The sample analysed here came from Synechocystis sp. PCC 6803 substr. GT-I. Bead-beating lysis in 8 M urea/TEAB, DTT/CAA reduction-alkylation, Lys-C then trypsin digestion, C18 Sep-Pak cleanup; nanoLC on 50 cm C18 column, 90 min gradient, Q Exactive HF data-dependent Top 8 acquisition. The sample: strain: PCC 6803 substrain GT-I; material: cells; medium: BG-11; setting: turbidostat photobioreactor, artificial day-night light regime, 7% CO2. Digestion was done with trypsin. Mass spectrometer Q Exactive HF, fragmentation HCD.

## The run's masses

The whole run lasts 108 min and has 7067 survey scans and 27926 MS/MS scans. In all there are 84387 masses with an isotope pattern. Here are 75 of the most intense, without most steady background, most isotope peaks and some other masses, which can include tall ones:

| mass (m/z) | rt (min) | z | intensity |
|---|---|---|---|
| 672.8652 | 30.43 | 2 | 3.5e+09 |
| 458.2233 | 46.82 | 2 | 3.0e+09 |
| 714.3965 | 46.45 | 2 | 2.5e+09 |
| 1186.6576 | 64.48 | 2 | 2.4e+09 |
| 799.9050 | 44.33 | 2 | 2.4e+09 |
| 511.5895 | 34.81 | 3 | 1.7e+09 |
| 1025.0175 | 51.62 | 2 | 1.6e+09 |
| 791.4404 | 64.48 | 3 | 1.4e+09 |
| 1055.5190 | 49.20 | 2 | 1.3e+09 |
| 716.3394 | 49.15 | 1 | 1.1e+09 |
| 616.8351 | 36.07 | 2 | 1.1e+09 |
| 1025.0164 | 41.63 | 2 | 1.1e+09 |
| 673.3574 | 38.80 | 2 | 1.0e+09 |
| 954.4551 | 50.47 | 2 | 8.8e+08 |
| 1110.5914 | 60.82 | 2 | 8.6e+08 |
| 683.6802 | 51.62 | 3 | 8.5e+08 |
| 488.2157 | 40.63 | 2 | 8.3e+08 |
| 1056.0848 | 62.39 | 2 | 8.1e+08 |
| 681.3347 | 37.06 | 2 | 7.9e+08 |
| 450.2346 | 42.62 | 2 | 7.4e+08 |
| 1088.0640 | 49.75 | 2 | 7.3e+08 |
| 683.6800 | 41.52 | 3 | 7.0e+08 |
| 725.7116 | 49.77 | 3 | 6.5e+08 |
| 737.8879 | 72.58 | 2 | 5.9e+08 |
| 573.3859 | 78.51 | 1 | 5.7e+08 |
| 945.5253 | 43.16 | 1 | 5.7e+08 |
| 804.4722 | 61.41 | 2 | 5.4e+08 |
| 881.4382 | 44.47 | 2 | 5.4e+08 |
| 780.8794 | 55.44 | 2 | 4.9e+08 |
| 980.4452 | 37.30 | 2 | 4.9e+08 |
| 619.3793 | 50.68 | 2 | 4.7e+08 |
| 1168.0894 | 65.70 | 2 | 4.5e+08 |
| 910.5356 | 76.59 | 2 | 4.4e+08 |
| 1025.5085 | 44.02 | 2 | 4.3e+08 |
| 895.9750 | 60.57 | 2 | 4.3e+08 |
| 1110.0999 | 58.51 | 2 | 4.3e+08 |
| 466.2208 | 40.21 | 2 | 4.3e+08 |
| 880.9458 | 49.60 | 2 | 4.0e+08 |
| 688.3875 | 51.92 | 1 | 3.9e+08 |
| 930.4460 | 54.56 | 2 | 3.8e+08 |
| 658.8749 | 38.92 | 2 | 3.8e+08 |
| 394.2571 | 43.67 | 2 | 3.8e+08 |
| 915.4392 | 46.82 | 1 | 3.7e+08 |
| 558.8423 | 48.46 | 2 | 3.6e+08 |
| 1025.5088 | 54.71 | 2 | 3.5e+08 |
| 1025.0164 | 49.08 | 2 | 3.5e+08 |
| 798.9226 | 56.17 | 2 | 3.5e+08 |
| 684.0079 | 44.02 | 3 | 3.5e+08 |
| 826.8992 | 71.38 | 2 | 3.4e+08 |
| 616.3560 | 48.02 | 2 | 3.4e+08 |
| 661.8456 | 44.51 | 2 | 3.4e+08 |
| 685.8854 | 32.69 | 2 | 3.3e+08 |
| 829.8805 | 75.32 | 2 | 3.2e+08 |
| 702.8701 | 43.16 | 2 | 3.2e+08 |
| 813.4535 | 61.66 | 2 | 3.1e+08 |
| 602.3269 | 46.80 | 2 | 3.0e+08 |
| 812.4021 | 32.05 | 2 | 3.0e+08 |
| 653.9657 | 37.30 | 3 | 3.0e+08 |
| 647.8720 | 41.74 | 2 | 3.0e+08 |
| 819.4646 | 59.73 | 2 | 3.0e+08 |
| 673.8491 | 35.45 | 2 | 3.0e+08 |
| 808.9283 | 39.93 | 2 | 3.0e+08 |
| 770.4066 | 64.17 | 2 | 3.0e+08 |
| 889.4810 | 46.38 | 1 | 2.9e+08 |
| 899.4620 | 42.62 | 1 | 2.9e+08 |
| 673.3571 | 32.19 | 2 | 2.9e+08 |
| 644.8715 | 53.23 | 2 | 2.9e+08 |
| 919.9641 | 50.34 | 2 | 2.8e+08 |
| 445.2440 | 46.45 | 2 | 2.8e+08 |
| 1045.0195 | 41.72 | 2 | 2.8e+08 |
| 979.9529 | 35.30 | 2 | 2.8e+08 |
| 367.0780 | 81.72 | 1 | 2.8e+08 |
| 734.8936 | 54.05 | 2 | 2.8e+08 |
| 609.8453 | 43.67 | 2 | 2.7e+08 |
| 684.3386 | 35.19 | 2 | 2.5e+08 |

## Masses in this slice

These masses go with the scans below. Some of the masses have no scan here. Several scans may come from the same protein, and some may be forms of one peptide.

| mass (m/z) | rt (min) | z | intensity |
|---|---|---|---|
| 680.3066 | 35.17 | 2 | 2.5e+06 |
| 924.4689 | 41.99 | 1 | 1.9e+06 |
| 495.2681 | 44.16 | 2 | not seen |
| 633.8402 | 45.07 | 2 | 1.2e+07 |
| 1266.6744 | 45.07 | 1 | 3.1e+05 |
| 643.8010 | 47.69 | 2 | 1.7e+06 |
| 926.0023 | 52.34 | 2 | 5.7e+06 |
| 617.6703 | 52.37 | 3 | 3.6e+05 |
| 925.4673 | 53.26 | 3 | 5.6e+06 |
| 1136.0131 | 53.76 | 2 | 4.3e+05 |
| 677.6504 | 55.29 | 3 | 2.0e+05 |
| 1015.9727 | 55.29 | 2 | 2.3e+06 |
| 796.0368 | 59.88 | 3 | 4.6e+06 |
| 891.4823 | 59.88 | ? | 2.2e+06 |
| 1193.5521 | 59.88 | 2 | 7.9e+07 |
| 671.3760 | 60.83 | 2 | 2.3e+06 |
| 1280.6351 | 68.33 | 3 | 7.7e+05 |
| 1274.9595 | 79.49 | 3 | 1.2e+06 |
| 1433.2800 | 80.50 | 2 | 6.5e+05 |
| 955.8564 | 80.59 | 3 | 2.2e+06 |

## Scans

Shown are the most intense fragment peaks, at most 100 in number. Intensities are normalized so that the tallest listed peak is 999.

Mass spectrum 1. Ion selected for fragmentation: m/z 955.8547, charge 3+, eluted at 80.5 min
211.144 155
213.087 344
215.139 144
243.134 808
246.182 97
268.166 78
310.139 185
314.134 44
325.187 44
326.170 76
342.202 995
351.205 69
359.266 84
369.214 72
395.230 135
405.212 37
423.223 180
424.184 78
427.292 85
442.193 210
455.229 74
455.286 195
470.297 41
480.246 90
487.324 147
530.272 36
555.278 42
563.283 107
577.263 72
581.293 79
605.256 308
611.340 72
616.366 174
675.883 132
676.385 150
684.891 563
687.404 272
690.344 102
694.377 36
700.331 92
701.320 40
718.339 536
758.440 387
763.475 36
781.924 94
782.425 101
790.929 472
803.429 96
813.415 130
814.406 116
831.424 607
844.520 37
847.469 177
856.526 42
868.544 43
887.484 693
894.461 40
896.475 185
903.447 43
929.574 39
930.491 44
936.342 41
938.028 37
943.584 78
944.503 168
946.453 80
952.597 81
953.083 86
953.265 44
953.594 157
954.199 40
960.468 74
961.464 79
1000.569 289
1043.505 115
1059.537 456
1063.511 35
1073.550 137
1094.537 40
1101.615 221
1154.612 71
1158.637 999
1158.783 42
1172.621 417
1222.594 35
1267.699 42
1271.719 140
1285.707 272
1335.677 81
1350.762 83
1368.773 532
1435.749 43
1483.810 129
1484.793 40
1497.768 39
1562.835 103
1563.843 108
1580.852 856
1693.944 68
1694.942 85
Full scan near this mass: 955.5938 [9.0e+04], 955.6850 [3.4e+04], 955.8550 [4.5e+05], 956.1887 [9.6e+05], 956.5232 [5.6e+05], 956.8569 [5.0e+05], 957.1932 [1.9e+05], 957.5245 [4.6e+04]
Candidates, best first: {"LEVIPDTQYLLPDPIGTLEAAEQLVK": "near certain, 99%"}
Source protein: Bifunctional protein ThiO/ThiG (thiO/thiG, Q55710)
Assignments: 246.182 = y(2), 359.266 = y(3), 487.324 = y(4), 616.366 = y(5), 687.404 = y(6), 758.440 = y(7), 887.484 = y(8), 1000.569 = y(9), 1101.615 = y(10), 1158.637 = y(11), 1271.719 = y(12), 1368.773 = y(13), 684.891 = y(13)++, 1483.810 = y(14), 1580.852 = y(15), 790.929 = y(15)++, 1693.944 = y(16), 847.469 = y(16)++, 243.134 = b(2), 342.202 = b(3), 455.286 = b(4), 896.475 = b(8), 1059.537 = b(9), 1172.621 = b(10), 1285.707 = b(11), 470.297 = y(4)-NH3, 1350.762 = y(13)-H2O, 675.883 = y(13)-H2O++, 1562.835 = y(15)-H2O, 781.924 = y(15)-H2O++, 1154.612 = b(10)-H2O, 1267.699 = b(11)-H2O, 215.139 = a(2), 427.292 = a(4), 211.144 = int(IP), 213.087 = int(PD), 268.166 = int(PIG), 310.139 = int(PDP), 314.134 = int(PDT), 326.170 = int(IPD), 369.214 = int(PIGT), 405.212 = int(QYL), 423.223 = int(LPDP), 442.193 = int(PDTQ), 480.246 = int(PDPIG), 581.293 = int(PDPIGT), 605.256 = int(PDTQY), 611.340 = int(PIGTLE), 718.339 = int(PDTQYL), 676.385 = y(13)-H2O++ isotope, 782.425 = y(15)-H2O++ isotope, 1563.843 = y(15)-H2O isotope, 1694.942 = y(16) isotope

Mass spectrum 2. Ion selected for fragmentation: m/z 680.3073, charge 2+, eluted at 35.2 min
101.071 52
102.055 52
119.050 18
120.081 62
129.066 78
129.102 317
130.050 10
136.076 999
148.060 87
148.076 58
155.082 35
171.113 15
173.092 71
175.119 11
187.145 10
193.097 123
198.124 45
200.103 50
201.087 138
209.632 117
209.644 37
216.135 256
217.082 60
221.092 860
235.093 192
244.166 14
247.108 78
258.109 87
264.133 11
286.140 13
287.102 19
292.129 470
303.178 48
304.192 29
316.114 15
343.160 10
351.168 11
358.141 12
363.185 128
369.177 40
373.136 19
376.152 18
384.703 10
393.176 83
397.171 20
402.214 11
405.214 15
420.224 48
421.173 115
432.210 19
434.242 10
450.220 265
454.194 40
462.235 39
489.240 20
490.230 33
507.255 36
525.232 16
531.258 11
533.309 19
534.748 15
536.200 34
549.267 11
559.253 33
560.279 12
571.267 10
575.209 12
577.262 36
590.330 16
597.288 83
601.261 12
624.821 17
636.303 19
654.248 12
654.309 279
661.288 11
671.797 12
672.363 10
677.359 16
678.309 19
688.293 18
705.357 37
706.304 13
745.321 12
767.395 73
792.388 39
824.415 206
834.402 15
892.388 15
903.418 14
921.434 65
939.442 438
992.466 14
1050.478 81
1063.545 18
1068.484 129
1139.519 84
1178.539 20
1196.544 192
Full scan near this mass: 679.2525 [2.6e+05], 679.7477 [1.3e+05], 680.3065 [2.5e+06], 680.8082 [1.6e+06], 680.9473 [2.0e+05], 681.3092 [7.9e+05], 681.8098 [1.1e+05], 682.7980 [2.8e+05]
Candidates, best first: {"YGAEN[+0.9840]GLGFSKSE": "near certain, 99%"}
Source protein: Photosystem II reaction center Psb28 protein (psb28, Q55356)
Assignments: 148.060 = y(1), 235.093 = y(2), 363.185 = y(3), 450.220 = y(4), 597.288 = y(5), 654.309 = y(6), 767.395 = y(7), 824.415 = y(8), 939.442 = y(9), 1068.484 = y(10), 534.748 = y(10)++, 1139.519 = y(11), 1196.544 = y(12), 221.092 = b(2), 292.129 = b(3), 421.173 = b(4), 536.200 = b(5), 706.304 = b(7), 130.050 = y(1)-H2O, 217.082 = y(2)-H2O, 432.210 = y(4)-H2O, 636.303 = y(6)-H2O, 921.434 = y(9)-H2O, 1050.478 = y(10)-H2O, 1178.539 = y(12)-H2O, 575.209 = b(6)-H2O, 688.293 = b(7)-H2O, 745.321 = b(8)-H2O, 892.388 = b(9)-H2O, 193.097 = a(2), 264.133 = a(3), 393.176 = a(4), 678.309 = a(7), 671.797 = prec-NH3++, 101.071 = int(GA-CO), 129.066 = int(GA), 171.113 = int(GL), 173.092 = int(AE-CO), 198.124 = int(SK-H2O), 201.087 = int(AE), 216.135 = int(SK), 258.109 = int(GAE), 286.140 = int(N[+0.9840]GL), 316.114 = int(AEN[+0.9840]), 343.160 = int(N[+0.9840]GLG), 373.136 = int(GAEN[+0.9840]), 405.214 = int(LGFS), 420.224 = int(GFSK), 102.055 = E immonium, 120.081 = F immonium, 136.076 = Y immonium

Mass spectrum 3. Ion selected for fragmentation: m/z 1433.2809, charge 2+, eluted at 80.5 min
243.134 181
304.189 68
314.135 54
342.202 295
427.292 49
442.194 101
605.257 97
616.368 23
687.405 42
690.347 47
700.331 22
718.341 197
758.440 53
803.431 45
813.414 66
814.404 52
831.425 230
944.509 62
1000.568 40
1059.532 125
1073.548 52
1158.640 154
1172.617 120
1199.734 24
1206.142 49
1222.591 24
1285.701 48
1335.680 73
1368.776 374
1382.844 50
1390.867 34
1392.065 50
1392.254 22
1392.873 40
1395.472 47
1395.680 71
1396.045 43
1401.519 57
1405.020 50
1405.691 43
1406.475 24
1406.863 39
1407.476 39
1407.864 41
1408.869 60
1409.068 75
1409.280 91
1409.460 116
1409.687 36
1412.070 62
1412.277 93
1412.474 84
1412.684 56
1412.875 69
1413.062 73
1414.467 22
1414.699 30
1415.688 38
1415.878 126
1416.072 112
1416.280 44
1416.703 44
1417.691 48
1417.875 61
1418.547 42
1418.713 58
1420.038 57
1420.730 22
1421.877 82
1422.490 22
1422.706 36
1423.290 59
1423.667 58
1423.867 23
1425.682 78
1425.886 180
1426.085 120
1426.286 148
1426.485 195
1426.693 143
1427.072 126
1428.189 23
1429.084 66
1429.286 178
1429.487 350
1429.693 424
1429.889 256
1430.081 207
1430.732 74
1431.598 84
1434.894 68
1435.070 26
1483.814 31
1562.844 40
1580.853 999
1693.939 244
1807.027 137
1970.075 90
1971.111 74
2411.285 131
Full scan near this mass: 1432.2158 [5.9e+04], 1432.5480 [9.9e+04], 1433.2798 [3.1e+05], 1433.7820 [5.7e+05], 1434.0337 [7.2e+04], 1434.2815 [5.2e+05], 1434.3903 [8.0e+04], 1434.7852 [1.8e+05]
Same neutral mass as scan 1, at another charge and at about the same time. Shared peaks include that scan's y(6), y(7), y(9), y(11), y(13), y(14), y(15) and y(16).
Candidates, best first: {"LEVIPDTQYLLPDPIGTLEAAEQLVK": "near certain, 99%"}
Source protein: Bifunctional protein ThiO/ThiG (thiO/thiG, Q55710)
Assignments: 616.368 = y(5), 687.405 = y(6), 758.440 = y(7), 1000.568 = y(9), 1158.640 = y(11), 1368.776 = y(13), 1483.814 = y(14), 1580.853 = y(15), 1693.939 = y(16), 1807.027 = y(17), 1970.075 = y(18), 2411.285 = y(22), 1206.142 = y(22)++, 243.134 = b(2), 342.202 = b(3), 1059.532 = b(9), 1172.617 = b(10), 1285.701 = b(11), 1562.844 = y(15)-H2O, 314.135 = int(PDT), 442.194 = int(PDTQ), 605.257 = int(PDTQY), 718.341 = int(PDTQYL)

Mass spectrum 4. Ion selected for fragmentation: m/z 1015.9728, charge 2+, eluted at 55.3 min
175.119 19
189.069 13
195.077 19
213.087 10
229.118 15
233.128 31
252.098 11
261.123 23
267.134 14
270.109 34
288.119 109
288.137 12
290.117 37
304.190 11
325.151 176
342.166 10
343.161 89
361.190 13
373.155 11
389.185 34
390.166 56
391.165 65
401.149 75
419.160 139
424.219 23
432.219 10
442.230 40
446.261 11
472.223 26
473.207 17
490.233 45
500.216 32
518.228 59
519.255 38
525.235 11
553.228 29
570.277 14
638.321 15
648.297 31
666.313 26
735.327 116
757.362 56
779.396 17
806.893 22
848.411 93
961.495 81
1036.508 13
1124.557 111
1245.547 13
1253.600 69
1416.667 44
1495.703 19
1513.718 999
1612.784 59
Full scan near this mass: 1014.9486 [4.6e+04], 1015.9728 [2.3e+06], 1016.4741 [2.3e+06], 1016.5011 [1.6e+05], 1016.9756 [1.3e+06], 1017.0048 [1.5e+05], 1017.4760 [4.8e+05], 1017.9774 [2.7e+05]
Candidates, best first: {"ETGMVPYEYLLSESQER": "near certain, 99%"}
Source protein: Phosphoribosylformylglycinamidine synthase subunit PurL (purL, P72644)
Assignments: 175.119 = y(1), 432.219 = y(3), 519.255 = y(4), 648.297 = y(5), 735.327 = y(6), 848.411 = y(7), 961.495 = y(8), 1124.557 = y(9), 1253.600 = y(10), 1416.667 = y(11), 1513.718 = y(12), 757.362 = y(12)++, 1612.784 = y(13), 806.893 = y(13)++, 288.119 = b(3), 419.160 = b(4), 518.228 = b(5), 1495.703 = y(12)-H2O, 213.087 = b(2)-H2O, 270.109 = b(3)-H2O, 401.149 = b(4)-H2O, 500.216 = b(5)-H2O, 391.165 = a(4), 490.233 = a(5), 189.069 = int(GM), 233.128 = int(PY-CO), 261.123 = int(PY), 288.137 = int(GMV), 290.117 = int(TGM), 389.185 = int(TGMV), 390.166 = int(PYE), 553.228 = int(PYEY), 666.313 = int(PYEYL), 779.396 = int(PYEYLL)

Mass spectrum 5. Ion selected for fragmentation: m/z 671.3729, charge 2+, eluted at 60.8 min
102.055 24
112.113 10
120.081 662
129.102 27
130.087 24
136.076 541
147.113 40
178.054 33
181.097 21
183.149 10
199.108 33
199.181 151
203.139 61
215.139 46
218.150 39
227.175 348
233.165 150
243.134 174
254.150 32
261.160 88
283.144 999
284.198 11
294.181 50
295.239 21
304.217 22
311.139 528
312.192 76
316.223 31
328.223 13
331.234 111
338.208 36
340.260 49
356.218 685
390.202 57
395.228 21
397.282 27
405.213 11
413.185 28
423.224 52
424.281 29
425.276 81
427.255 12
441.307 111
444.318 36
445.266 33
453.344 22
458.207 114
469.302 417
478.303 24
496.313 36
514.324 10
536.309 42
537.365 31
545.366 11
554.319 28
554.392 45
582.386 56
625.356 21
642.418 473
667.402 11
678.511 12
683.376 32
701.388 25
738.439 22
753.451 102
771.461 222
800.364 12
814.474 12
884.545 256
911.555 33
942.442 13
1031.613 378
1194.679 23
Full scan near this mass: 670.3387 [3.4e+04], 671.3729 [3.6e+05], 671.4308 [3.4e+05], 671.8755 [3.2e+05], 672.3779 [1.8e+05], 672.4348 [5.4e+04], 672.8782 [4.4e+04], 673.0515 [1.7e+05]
Candidates, best first: {"FYFLEPTILAK": "very likely, 90%"}
Source protein: Photosystem II reaction center Psb28 protein (psb28, Q55356)
Assignments: 147.113 = y(1), 218.150 = y(2), 331.234 = y(3), 444.318 = y(4), 545.366 = y(5), 642.418 = y(6), 771.461 = y(7), 884.545 = y(8), 1031.613 = y(9), 1194.679 = y(10), 311.139 = b(2), 458.207 = b(3), 129.102 = y(1)-H2O, 130.087 = y(1)-NH3, 753.451 = y(7)-H2O, 283.144 = a(2), 181.097 = int(PT-H2O), 199.108 = int(PT), 199.181 = int(IL-CO), 215.139 = int(TI), 227.175 = int(IL), 233.165 = int(FL-CO), 243.134 = int(LE), 261.160 = int(FL), 294.181 = int(PTI-H2O), 312.192 = int(PTI), 328.223 = int(TIL), 390.202 = int(FLE), 425.276 = int(PTIL), 496.313 = int(PTILA), 102.055 = E immonium, 120.081 = F immonium, 136.076 = Y immonium

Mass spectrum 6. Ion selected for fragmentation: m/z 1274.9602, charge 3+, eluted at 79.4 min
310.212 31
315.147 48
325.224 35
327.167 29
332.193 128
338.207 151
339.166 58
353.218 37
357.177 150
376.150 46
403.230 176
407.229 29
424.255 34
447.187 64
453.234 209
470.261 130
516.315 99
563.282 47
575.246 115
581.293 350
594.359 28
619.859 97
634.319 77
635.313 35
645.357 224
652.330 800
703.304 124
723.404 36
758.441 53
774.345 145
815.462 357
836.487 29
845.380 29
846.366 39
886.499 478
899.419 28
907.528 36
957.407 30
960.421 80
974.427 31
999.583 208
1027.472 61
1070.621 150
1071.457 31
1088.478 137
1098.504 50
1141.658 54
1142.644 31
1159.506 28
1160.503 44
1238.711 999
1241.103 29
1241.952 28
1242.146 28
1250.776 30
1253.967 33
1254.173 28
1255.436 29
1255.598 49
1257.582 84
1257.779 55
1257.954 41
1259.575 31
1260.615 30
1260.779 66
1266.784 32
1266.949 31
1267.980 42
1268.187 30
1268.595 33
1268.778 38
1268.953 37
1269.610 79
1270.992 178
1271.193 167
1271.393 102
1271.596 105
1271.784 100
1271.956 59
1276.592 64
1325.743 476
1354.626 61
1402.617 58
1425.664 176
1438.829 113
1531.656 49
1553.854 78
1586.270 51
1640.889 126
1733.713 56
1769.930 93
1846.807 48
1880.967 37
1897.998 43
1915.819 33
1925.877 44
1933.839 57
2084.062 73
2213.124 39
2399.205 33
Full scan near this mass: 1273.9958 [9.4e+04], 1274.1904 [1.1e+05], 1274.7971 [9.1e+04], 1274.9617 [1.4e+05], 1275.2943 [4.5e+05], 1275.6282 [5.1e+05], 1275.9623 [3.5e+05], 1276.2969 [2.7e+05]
Candidates, best first: {"[-17.0265]-QLLDQAPDYAQQAWQWQESDLSPAAIAGIEIAGQK": "near certain, 99%"}
Source protein: Phosphoribosylformylglycinamidine synthase subunit PurL (purL, P72644)
Assignments: 332.193 = y(3), 403.230 = y(4), 516.315 = y(5), 645.357 = y(6), 758.441 = y(7), 815.462 = y(8), 886.499 = y(9), 999.583 = y(10), 1070.621 = y(11), 1141.658 = y(12), 1238.711 = y(13), 619.859 = y(13)++, 1325.743 = y(14), 1438.829 = y(15), 1553.854 = y(16), 1640.889 = y(17), 1769.930 = y(18), 1897.998 = y(19), 2084.062 = y(20), 1586.270 = y(29)++, 338.207 = b(3), 453.234 = b(4), 581.293 = b(5), 652.330 = b(6), 1027.472 = b(9), 1098.504 = b(10), 1354.626 = b(12), 1425.664 = b(13), 1925.877 = b(16), 1880.967 = y(19)-NH3, 563.282 = b(5)-H2O, 634.319 = b(6)-H2O, 310.212 = a(3), 1268.953 = prec-H2O+++, 315.147 = int(WQ), 327.167 = int(SPAA), 353.218 = int(PAAI), 357.177 = int(LDQ), 376.150 = int(PDY), 424.255 = int(PAAIA), 447.187 = int(APDY), 470.261 = int(LLDQ), 575.246 = int(PDYAQ), 703.304 = int(PDYAQQ)

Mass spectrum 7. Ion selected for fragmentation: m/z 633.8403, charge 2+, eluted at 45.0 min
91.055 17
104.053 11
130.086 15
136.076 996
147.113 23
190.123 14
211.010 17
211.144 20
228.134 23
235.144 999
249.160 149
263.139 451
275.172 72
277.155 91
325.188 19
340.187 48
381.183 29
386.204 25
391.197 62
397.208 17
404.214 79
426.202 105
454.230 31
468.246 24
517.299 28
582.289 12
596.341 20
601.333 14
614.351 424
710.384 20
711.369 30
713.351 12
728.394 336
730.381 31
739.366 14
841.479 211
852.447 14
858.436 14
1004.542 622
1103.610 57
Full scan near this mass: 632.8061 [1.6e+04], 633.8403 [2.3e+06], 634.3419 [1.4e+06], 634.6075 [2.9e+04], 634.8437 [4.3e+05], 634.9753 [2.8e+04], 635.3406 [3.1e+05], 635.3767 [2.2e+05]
Candidates, best first: {"YVYLNPLEGAK": "near certain, 99%"}
Source protein: Phosphoribosylformylglycinamidine synthase subunit PurL (purL, P72644)
Assignments: 147.113 = y(1), 275.172 = y(3), 404.214 = y(4), 517.299 = y(5), 614.351 = y(6), 728.394 = y(7), 841.479 = y(8), 1004.542 = y(9), 1103.610 = y(10), 263.139 = b(2), 426.202 = b(3), 130.086 = y(1)-NH3, 386.204 = y(4)-H2O, 596.341 = y(6)-H2O, 710.384 = y(7)-H2O, 711.369 = y(7)-NH3, 235.144 = a(2), 211.144 = int(PL), 228.134 = int(LN), 249.160 = int(YL-CO), 277.155 = int(YL), 325.188 = int(LNP), 340.187 = int(PLE), 391.197 = int(YLN), 397.208 = int(PLEG), 454.230 = int(NPLE), 468.246 = int(PLEGA), 136.076 = Y immonium

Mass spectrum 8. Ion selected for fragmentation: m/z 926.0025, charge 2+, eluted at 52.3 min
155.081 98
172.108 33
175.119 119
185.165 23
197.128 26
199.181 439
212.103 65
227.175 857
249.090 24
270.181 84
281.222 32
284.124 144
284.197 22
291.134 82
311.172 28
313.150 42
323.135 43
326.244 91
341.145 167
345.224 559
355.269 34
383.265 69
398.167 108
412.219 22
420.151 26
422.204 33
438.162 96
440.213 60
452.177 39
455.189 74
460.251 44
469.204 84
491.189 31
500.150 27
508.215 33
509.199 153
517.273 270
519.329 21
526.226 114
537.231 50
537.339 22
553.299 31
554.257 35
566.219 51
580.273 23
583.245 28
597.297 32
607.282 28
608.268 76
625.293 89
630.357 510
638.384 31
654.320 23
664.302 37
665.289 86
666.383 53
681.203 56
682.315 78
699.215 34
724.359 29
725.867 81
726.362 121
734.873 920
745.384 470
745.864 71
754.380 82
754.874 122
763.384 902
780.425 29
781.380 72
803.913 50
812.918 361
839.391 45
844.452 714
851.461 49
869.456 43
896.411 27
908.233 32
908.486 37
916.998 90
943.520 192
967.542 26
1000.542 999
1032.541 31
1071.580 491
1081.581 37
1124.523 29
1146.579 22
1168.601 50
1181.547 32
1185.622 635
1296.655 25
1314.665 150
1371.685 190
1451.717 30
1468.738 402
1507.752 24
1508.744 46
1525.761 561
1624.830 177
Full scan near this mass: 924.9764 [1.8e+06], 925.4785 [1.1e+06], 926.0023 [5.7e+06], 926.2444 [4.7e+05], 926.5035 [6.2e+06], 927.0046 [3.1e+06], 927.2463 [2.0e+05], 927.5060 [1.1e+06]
Candidates, best first: {"ILVGPGENAGVVDLGDGLR": "near certain, 99%"}
Source protein: Phosphoribosylformylglycinamidine synthase subunit PurL (purL, P72644)
Assignments: 175.119 = y(1), 345.224 = y(3), 460.251 = y(4), 517.273 = y(5), 630.357 = y(6), 745.384 = y(7), 844.452 = y(8), 943.520 = y(9), 1000.542 = y(10), 1071.580 = y(11), 1185.622 = y(12), 1314.665 = y(13), 1371.685 = y(14), 1468.738 = y(15), 734.873 = y(15)++, 1525.761 = y(16), 763.384 = y(16)++, 1624.830 = y(17), 812.918 = y(17)++, 869.456 = y(18)++, 227.175 = b(2), 326.244 = b(3), 383.265 = b(4), 537.339 = b(6), 666.383 = b(7), 780.425 = b(8), 851.461 = b(9), 908.486 = b(10), 1168.601 = y(12)-NH3, 1296.655 = y(13)-H2O, 1451.717 = y(15)-NH3, 725.867 = y(15)-H2O++, 726.362 = y(15)-NH3++, 1507.752 = y(16)-H2O, 1508.744 = y(16)-NH3, 754.380 = y(16)-H2O++, 754.874 = y(16)-NH3++, 803.913 = y(17)-H2O++, 519.329 = b(6)-H2O, 199.181 = a(2), 355.269 = a(4), 638.384 = a(7), 916.998 = prec-H2O++, 155.081 = int(GP), 212.103 = int(GPG), 270.181 = int(LVG), 284.124 = int(PGE), 311.172 = int(VGPG), 341.145 = int(GPGE), 398.167 = int(PGEN), 469.204 = int(PGENA), 526.226 = int(PGENAG)

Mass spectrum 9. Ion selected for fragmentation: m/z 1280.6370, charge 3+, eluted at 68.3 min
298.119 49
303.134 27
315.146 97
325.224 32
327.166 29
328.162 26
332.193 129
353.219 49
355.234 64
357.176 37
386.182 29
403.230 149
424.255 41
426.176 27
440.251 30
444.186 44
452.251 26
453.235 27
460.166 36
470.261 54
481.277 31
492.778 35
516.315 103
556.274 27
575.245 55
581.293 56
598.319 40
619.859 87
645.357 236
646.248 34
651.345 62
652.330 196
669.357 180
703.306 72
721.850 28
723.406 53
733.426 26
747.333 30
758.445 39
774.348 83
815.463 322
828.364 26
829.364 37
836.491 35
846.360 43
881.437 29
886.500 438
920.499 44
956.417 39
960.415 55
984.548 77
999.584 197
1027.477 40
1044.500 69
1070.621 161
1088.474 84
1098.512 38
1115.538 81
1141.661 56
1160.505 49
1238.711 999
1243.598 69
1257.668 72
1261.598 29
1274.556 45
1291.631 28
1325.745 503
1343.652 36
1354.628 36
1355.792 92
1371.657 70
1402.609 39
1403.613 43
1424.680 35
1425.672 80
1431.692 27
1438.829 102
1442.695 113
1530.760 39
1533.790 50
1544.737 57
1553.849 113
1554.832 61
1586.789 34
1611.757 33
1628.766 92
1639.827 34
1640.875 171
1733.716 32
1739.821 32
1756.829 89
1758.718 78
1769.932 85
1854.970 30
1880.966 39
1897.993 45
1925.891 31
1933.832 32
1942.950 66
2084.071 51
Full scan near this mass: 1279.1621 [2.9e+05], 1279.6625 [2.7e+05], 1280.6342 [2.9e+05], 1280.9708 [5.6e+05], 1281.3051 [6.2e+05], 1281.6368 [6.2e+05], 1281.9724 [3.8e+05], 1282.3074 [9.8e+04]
Against scan 6, the neutral mass is about 17.03 Da heavier. Shared peaks include scan 6's y(13)++, y(14), y(15), y(16), y(17), y(18), y(19) and y(20). Shifted by that mass: scan 6's b(3) to 355.234, b(4) to 470.261, b(5) to 598.319, b(6) to 669.357, b(9) to 1044.500.
Candidates, best first: {"QLLDQAPDYAQQAWQWQESDLSPAAIAGIEIAGQK": "near certain, 99%"}
Source protein: Phosphoribosylformylglycinamidine synthase subunit PurL (purL, P72644)
Assignments: 332.193 = y(3), 403.230 = y(4), 516.315 = y(5), 645.357 = y(6), 758.445 = y(7), 815.463 = y(8), 886.500 = y(9), 999.584 = y(10), 1070.621 = y(11), 1141.661 = y(12), 1238.711 = y(13), 619.859 = y(13)++, 1325.745 = y(14), 1438.829 = y(15), 1553.849 = y(16), 1640.875 = y(17), 1769.932 = y(18), 1897.993 = y(19), 2084.071 = y(20), 355.234 = b(3), 470.261 = b(4), 598.319 = b(5), 669.357 = b(6), 881.437 = b(8), 1044.500 = b(9), 1115.538 = b(10), 1243.598 = b(11), 1371.657 = b(12), 1442.695 = b(13), 1628.766 = b(14), 1756.829 = b(15), 1880.966 = y(19)-NH3, 452.251 = b(4)-H2O, 453.235 = b(4)-NH3, 581.293 = b(5)-NH3, 651.345 = b(6)-H2O, 652.330 = b(6)-NH3, 1027.477 = b(9)-NH3, 1098.512 = b(10)-NH3, 1354.628 = b(12)-NH3, 1424.680 = b(13)-H2O, 1425.672 = b(13)-NH3, 1611.757 = b(14)-NH3, 1925.891 = b(16)-NH3, 1343.652 = a(12), 315.146 = int(WQ), 327.166 = int(SPAA), 328.162 = int(AQQ), 353.219 = int(PAAI), 357.176 = int(LDQ), 386.182 = int(QAW), 424.255 = int(PAAIA), 426.176 = int(WQE-H2O), 444.186 = int(WQE), 460.166 = int(QESD), 481.277 = int(PAAIAG), 575.245 = int(PDYAQ), 703.306 = int(PDYAQQ)

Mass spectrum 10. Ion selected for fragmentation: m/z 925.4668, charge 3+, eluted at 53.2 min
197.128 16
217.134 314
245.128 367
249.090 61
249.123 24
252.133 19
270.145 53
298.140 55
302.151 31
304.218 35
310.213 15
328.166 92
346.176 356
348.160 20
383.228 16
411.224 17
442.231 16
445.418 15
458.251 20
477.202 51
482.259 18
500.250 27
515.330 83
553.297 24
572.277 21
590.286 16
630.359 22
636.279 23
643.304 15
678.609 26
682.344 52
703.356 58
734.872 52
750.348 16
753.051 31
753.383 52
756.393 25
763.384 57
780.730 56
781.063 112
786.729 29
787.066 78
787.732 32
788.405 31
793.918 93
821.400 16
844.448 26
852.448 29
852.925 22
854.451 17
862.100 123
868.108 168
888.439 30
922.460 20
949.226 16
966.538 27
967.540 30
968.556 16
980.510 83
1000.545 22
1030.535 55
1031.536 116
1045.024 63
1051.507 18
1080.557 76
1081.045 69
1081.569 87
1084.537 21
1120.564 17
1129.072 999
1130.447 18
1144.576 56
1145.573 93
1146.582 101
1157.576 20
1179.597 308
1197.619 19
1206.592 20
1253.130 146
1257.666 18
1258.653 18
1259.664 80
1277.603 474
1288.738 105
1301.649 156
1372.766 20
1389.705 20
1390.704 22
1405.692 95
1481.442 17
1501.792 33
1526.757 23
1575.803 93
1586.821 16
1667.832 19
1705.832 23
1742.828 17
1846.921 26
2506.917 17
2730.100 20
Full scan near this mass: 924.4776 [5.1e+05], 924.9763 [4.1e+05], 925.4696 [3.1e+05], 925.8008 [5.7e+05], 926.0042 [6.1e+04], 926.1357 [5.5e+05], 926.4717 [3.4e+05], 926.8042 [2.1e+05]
Candidates, best first: {"TAPFTPAEIAAEGIKPEEYEDIVQR": "near certain, 99%"}
Source protein: Phosphoribosylformylglycinamidine synthase subunit PurL (purL, P72644)
Assignments: 515.330 = y(4), 630.359 = y(5), 922.460 = y(7), 1051.507 = y(8), 1277.603 = y(10), 1405.692 = y(11), 703.356 = y(11)++, 1575.803 = y(13), 788.405 = y(13)++, 852.925 = y(14)++, 888.439 = y(15)++, 1846.921 = y(16), 980.510 = y(17)++, 1045.024 = y(18)++, 1129.072 = y(20)++, 1179.597 = y(21)++, 1253.130 = y(22)++, 1301.649 = y(23)++, 868.108 = y(23)+++, 270.145 = b(3), 1120.564 = y(20)-NH3++, 252.133 = b(3)-H2O, 500.250 = b(5)-H2O, 217.134 = int(PF-CO), 245.128 = int(PF), 249.123 = int(FT), 298.140 = int(PAE), 328.166 = int(PFT-H2O), 346.176 = int(PFT), 411.224 = int(PAEI), 482.259 = int(PAEIA), 553.297 = int(PAEIAA)
Apparently also in the isolation window: M[+15.9949]TVELINPIAIEQGM[+15.9949]R, charge 2, m/z 923.97; its peaks: 249.090 = b(2), 348.160 = b(3), 477.202 = b(4), 590.286 = b(5), 636.279 = y(5), 1030.535 = y(9), 1144.576 = y(10), 1257.666 = y(11)

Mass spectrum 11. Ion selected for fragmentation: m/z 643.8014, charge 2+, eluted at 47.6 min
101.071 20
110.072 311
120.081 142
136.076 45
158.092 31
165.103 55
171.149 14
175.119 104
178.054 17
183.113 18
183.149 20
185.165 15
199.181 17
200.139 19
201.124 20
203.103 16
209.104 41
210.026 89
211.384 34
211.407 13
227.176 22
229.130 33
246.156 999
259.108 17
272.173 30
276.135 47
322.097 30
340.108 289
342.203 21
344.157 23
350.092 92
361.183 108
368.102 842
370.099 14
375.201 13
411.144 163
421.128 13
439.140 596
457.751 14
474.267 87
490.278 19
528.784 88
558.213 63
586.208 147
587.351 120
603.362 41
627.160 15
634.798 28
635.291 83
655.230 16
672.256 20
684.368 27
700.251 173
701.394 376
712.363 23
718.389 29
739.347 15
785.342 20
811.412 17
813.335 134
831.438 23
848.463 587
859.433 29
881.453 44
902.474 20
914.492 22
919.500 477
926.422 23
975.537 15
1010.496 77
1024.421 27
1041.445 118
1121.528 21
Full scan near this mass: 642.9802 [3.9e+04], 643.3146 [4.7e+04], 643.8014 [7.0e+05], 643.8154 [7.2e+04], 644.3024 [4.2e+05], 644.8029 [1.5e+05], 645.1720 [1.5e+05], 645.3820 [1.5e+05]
Candidates, best first: {"C[+39.9949]SHAFNLLDAR": "likely, 75%", "something else": "long shot, 25%"}
Source protein: Glycine--tRNA ligase alpha subunit (glyQ, Q55716), if the peptide is right
Assignments: 175.119 = y(1), 246.156 = y(2), 361.183 = y(3), 474.267 = y(4), 587.351 = y(5), 701.394 = y(6), 848.463 = y(7), 919.500 = y(8), 528.784 = y(9)++, 368.102 = b(3), 439.140 = b(4), 586.208 = b(5), 700.251 = b(6), 813.335 = b(7), 926.422 = b(8), 1041.445 = b(9), 158.092 = y(1)-NH3, 229.130 = y(2)-NH3, 344.157 = y(3)-NH3, 684.368 = y(6)-NH3, 831.438 = y(7)-NH3, 902.474 = y(8)-NH3, 350.092 = b(3)-H2O, 421.128 = b(4)-H2O, 1024.421 = b(9)-NH3, 340.108 = a(3), 411.144 = a(4), 558.213 = a(5), 672.256 = a(6), 785.342 = a(7), 634.798 = prec-H2O++, 635.291 = prec-NH3++, 199.181 = int(LL-CO), 209.104 = int(HA), 227.176 = int(LL), 342.203 = int(LLD), 375.201 = int(FNL), 110.072 = H immonium, 120.081 = F immonium

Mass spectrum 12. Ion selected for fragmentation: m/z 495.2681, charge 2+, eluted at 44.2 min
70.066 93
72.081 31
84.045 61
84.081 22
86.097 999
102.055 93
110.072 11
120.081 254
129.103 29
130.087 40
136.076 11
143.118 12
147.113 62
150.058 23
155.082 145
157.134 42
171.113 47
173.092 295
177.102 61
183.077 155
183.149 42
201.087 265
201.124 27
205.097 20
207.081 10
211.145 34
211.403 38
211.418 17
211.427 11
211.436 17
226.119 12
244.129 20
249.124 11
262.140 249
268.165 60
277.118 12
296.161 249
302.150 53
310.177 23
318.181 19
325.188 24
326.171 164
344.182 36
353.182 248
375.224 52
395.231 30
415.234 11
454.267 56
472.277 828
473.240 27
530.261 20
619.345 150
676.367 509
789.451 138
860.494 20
Candidates, best first: {"EALGFPLDK": "near certain, 99%"}
Source protein: Glycine--tRNA ligase alpha subunit (glyQ, Q55716)
Assignments: 147.113 = y(1), 262.140 = y(2), 375.224 = y(3), 472.277 = y(4), 619.345 = y(5), 310.177 = y(5)++, 676.367 = y(6), 789.451 = y(7), 395.231 = y(7)++, 860.494 = y(8), 201.087 = b(2), 129.103 = y(1)-H2O, 130.087 = y(1)-NH3, 244.129 = y(2)-H2O, 454.267 = y(4)-H2O, 183.077 = b(2)-H2O, 296.161 = b(3)-H2O, 353.182 = b(4)-H2O, 102.055 = a(1), 173.092 = a(2), 143.118 = int(LG-CO), 171.113 = int(LG), 177.102 = int(GF-CO), 183.149 = int(PL-CO), 205.097 = int(GF), 211.145 = int(PL), 302.150 = int(GFP), 318.181 = int(LGF), 326.171 = int(PLD), 415.234 = int(LGFP), 473.240 = int(FPLD), 70.066 = P immonium, 84.045 = E-H2O immonium, 84.081 = K-NH3 immonium, 86.097 = L/I immonium, 120.081 = F immonium

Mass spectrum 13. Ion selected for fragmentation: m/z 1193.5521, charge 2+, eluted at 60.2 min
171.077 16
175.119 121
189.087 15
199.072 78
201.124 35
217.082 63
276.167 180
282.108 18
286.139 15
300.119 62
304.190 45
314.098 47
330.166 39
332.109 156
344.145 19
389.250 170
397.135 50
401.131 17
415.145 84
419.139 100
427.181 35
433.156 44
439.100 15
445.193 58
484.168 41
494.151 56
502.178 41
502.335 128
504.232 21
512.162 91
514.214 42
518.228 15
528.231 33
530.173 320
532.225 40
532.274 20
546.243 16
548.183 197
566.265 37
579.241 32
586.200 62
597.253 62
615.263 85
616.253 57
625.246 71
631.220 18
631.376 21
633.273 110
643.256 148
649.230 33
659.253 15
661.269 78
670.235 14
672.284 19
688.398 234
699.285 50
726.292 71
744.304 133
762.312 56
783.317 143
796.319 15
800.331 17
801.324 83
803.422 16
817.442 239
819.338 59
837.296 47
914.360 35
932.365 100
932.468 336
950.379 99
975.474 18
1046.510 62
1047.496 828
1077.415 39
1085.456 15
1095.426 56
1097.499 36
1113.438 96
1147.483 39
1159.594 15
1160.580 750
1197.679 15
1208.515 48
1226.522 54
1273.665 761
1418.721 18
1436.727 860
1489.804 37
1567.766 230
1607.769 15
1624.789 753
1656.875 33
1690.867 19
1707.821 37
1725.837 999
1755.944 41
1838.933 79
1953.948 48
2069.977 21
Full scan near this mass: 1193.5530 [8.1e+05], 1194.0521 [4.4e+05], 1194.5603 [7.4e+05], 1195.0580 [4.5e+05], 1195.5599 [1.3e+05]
Candidates, best first: {"ESTDDITGMYLIDDEGEIITR": "near certain, 98%"}
Source protein: Photosystem II reaction center Psb28 protein (psb28, Q55356)
Assignments: 175.119 = y(1), 276.167 = y(2), 389.250 = y(3), 502.335 = y(4), 631.376 = y(5), 688.398 = y(6), 817.442 = y(7), 932.468 = y(8), 1047.496 = y(9), 1160.580 = y(10), 1273.665 = y(11), 1436.727 = y(12), 1567.766 = y(13), 1624.789 = y(14), 1725.837 = y(15), 1838.933 = y(16), 1953.948 = y(17), 217.082 = b(2), 433.156 = b(4), 548.183 = b(5), 661.269 = b(6), 762.312 = b(7), 819.338 = b(8), 950.379 = b(9), 1113.438 = b(10), 1226.522 = b(11), 1418.721 = y(12)-H2O, 1607.769 = y(14)-NH3, 1707.821 = y(15)-H2O, 199.072 = b(2)-H2O, 300.119 = b(3)-H2O, 415.145 = b(4)-H2O, 530.173 = b(5)-H2O, 643.256 = b(6)-H2O, 744.304 = b(7)-H2O, 801.324 = b(8)-H2O, 932.365 = b(9)-H2O, 1095.426 = b(10)-H2O, 1208.515 = b(11)-H2O, 189.087 = a(2), 633.273 = a(6), 314.098 = int(TDD-H2O), 330.166 = int(DIT), 332.109 = int(TDD), 344.145 = int(DDI), 419.139 = int(STDD), 445.193 = int(TDDI)

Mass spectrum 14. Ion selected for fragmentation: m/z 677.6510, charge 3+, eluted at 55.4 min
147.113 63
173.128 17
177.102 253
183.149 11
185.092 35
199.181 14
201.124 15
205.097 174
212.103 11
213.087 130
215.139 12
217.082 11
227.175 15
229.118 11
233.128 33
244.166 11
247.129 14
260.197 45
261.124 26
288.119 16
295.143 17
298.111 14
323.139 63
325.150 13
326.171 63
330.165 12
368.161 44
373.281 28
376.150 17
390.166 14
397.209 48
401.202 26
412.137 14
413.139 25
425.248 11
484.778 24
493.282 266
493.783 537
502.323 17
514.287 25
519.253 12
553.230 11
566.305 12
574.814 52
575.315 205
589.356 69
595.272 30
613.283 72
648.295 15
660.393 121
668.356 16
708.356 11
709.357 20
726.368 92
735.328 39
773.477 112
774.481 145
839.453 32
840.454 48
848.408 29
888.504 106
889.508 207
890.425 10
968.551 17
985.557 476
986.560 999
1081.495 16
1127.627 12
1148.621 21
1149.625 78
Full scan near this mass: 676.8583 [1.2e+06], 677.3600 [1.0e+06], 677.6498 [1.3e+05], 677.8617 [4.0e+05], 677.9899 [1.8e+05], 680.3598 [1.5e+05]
Same neutral mass as scan 4, in a different charge state and at about the same time. The peaks in common include that scan's b(3), y(4), y(5), y(6) and y(7).
Candidates, best first: {"ETGMVPYEYLLSESQER": "very likely, 90%"}
Source protein: Phosphoribosylformylglycinamidine synthase subunit PurL (purL, P72644)
Assignments: 519.253 = y(4), 648.295 = y(5), 735.328 = y(6), 848.408 = y(7), 288.119 = b(3), 213.087 = b(2)-H2O

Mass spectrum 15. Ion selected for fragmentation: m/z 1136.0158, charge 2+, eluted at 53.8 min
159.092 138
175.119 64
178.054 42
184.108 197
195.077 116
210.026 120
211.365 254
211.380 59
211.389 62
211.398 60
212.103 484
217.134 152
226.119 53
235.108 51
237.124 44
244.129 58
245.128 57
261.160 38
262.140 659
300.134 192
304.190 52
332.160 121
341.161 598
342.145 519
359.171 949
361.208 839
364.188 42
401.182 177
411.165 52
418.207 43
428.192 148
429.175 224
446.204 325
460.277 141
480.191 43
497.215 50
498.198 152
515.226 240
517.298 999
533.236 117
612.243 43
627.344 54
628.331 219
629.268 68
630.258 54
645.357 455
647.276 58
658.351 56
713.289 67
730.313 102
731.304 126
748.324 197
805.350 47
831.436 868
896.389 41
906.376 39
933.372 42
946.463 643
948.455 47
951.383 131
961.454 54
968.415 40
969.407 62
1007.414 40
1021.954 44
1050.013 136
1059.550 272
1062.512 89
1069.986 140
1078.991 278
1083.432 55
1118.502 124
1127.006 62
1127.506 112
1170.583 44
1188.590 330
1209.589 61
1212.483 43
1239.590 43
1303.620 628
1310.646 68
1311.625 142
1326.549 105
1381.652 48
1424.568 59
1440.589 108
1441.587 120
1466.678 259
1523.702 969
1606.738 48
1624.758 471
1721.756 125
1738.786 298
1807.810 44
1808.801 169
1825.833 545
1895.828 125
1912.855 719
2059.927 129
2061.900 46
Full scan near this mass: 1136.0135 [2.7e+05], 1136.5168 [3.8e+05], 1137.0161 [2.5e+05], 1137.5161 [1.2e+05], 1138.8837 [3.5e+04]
Candidates, best first: {"NPFSSNTGYDELDWQGVVDK": "near certain, 99%"}
Source protein: DNA polymerase I (polA, Q55971)
Assignments: 262.140 = y(2), 361.208 = y(3), 460.277 = y(4), 517.298 = y(5), 645.357 = y(6), 831.436 = y(7), 946.463 = y(8), 1059.550 = y(9), 1188.590 = y(10), 1303.620 = y(11), 1466.678 = y(12), 1523.702 = y(13), 1624.758 = y(14), 1738.786 = y(15), 1825.833 = y(16), 1912.855 = y(17), 2059.927 = y(18), 1078.991 = y(19)++, 212.103 = b(2), 359.171 = b(3), 446.204 = b(4), 533.236 = b(5), 647.276 = b(6), 748.324 = b(7), 805.350 = b(8), 968.415 = b(9), 1083.432 = b(10), 1212.483 = b(11), 1440.589 = b(13), 244.129 = y(2)-H2O, 627.344 = y(6)-H2O, 628.331 = y(6)-NH3, 1170.583 = y(10)-H2O, 1606.738 = y(14)-H2O, 1721.756 = y(15)-NH3, 1807.810 = y(16)-H2O, 1808.801 = y(16)-NH3, 1895.828 = y(17)-NH3, 1021.954 = y(18)-NH3++, 1069.986 = y(19)-H2O++, 195.077 = b(2)-NH3, 341.161 = b(3)-H2O, 342.145 = b(3)-NH3, 428.192 = b(4)-H2O, 429.175 = b(4)-NH3, 515.226 = b(5)-H2O, 629.268 = b(6)-H2O, 630.258 = b(6)-NH3, 730.313 = b(7)-H2O, 731.304 = b(7)-NH3, 951.383 = b(9)-NH3, 184.108 = a(2), 418.207 = a(4), 1127.006 = prec-H2O++, 1127.506 = prec-NH3++, 217.134 = int(PF-CO), 235.108 = int(FS), 245.128 = int(PF), 332.160 = int(PFS), 159.092 = W immonium, 1441.587 = b(13) isotope

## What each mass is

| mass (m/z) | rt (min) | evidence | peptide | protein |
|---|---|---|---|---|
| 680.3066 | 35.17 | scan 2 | YGAEN[+0.9840]GLGFSKSE | psb28 |
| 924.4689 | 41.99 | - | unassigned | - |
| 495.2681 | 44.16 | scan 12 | EALGFPLDK | glyQ |
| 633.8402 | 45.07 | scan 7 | YVYLNPLEGAK | purL |
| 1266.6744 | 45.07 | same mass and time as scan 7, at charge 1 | YVYLNPLEGAK | purL |
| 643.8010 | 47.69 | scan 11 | C[+39.9949]SHAFNLLDAR (uncertain) | glyQ, if the peptide is right |
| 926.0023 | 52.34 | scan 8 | ILVGPGENAGVVDLGDGLR | purL |
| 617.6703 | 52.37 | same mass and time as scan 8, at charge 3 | ILVGPGENAGVVDLGDGLR | purL |
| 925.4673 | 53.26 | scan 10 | TAPFTPAEIAAEGIKPEEYEDIVQR | purL |
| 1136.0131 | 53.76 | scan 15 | NPFSSNTGYDELDWQGVVDK | polA |
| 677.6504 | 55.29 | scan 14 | ETGMVPYEYLLSESQER | purL |
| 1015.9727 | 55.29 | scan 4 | ETGMVPYEYLLSESQER | purL |
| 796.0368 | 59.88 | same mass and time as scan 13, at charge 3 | ESTDDITGMYLIDDEGEIITR | psb28 |
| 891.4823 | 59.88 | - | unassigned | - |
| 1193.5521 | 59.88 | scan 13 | ESTDDITGMYLIDDEGEIITR | psb28 |
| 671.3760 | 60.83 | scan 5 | FYFLEPTILAK | psb28 |
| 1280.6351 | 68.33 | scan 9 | QLLDQAPDYAQQAWQWQESDLSPAAIAGIEIAGQK | purL |
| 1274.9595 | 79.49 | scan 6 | [-17.0265]-QLLDQAPDYAQQAWQWQESDLSPAAIAGIEIAGQK | purL |
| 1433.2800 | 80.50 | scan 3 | LEVIPDTQYLLPDPIGTLEAAEQLVK | thiO/thiG |
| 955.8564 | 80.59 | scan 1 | LEVIPDTQYLLPDPIGTLEAAEQLVK | thiO/thiG |

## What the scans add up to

- Scans 2, 5 and 13: 3 peptides of Photosystem II reaction center Psb28 protein (psb28, Q55356). These scans cover residues 33-64 and 100-112 of its 112 residues.
- Scans 4, 6, 7, 8, 9, 10 and 14: 5 peptides of Phosphoribosylformylglycinamidine synthase subunit PurL (purL, P72644). These scans cover residues 2-26, 66-84, 297-313, 376-410 and 482-492 of its 768 residues.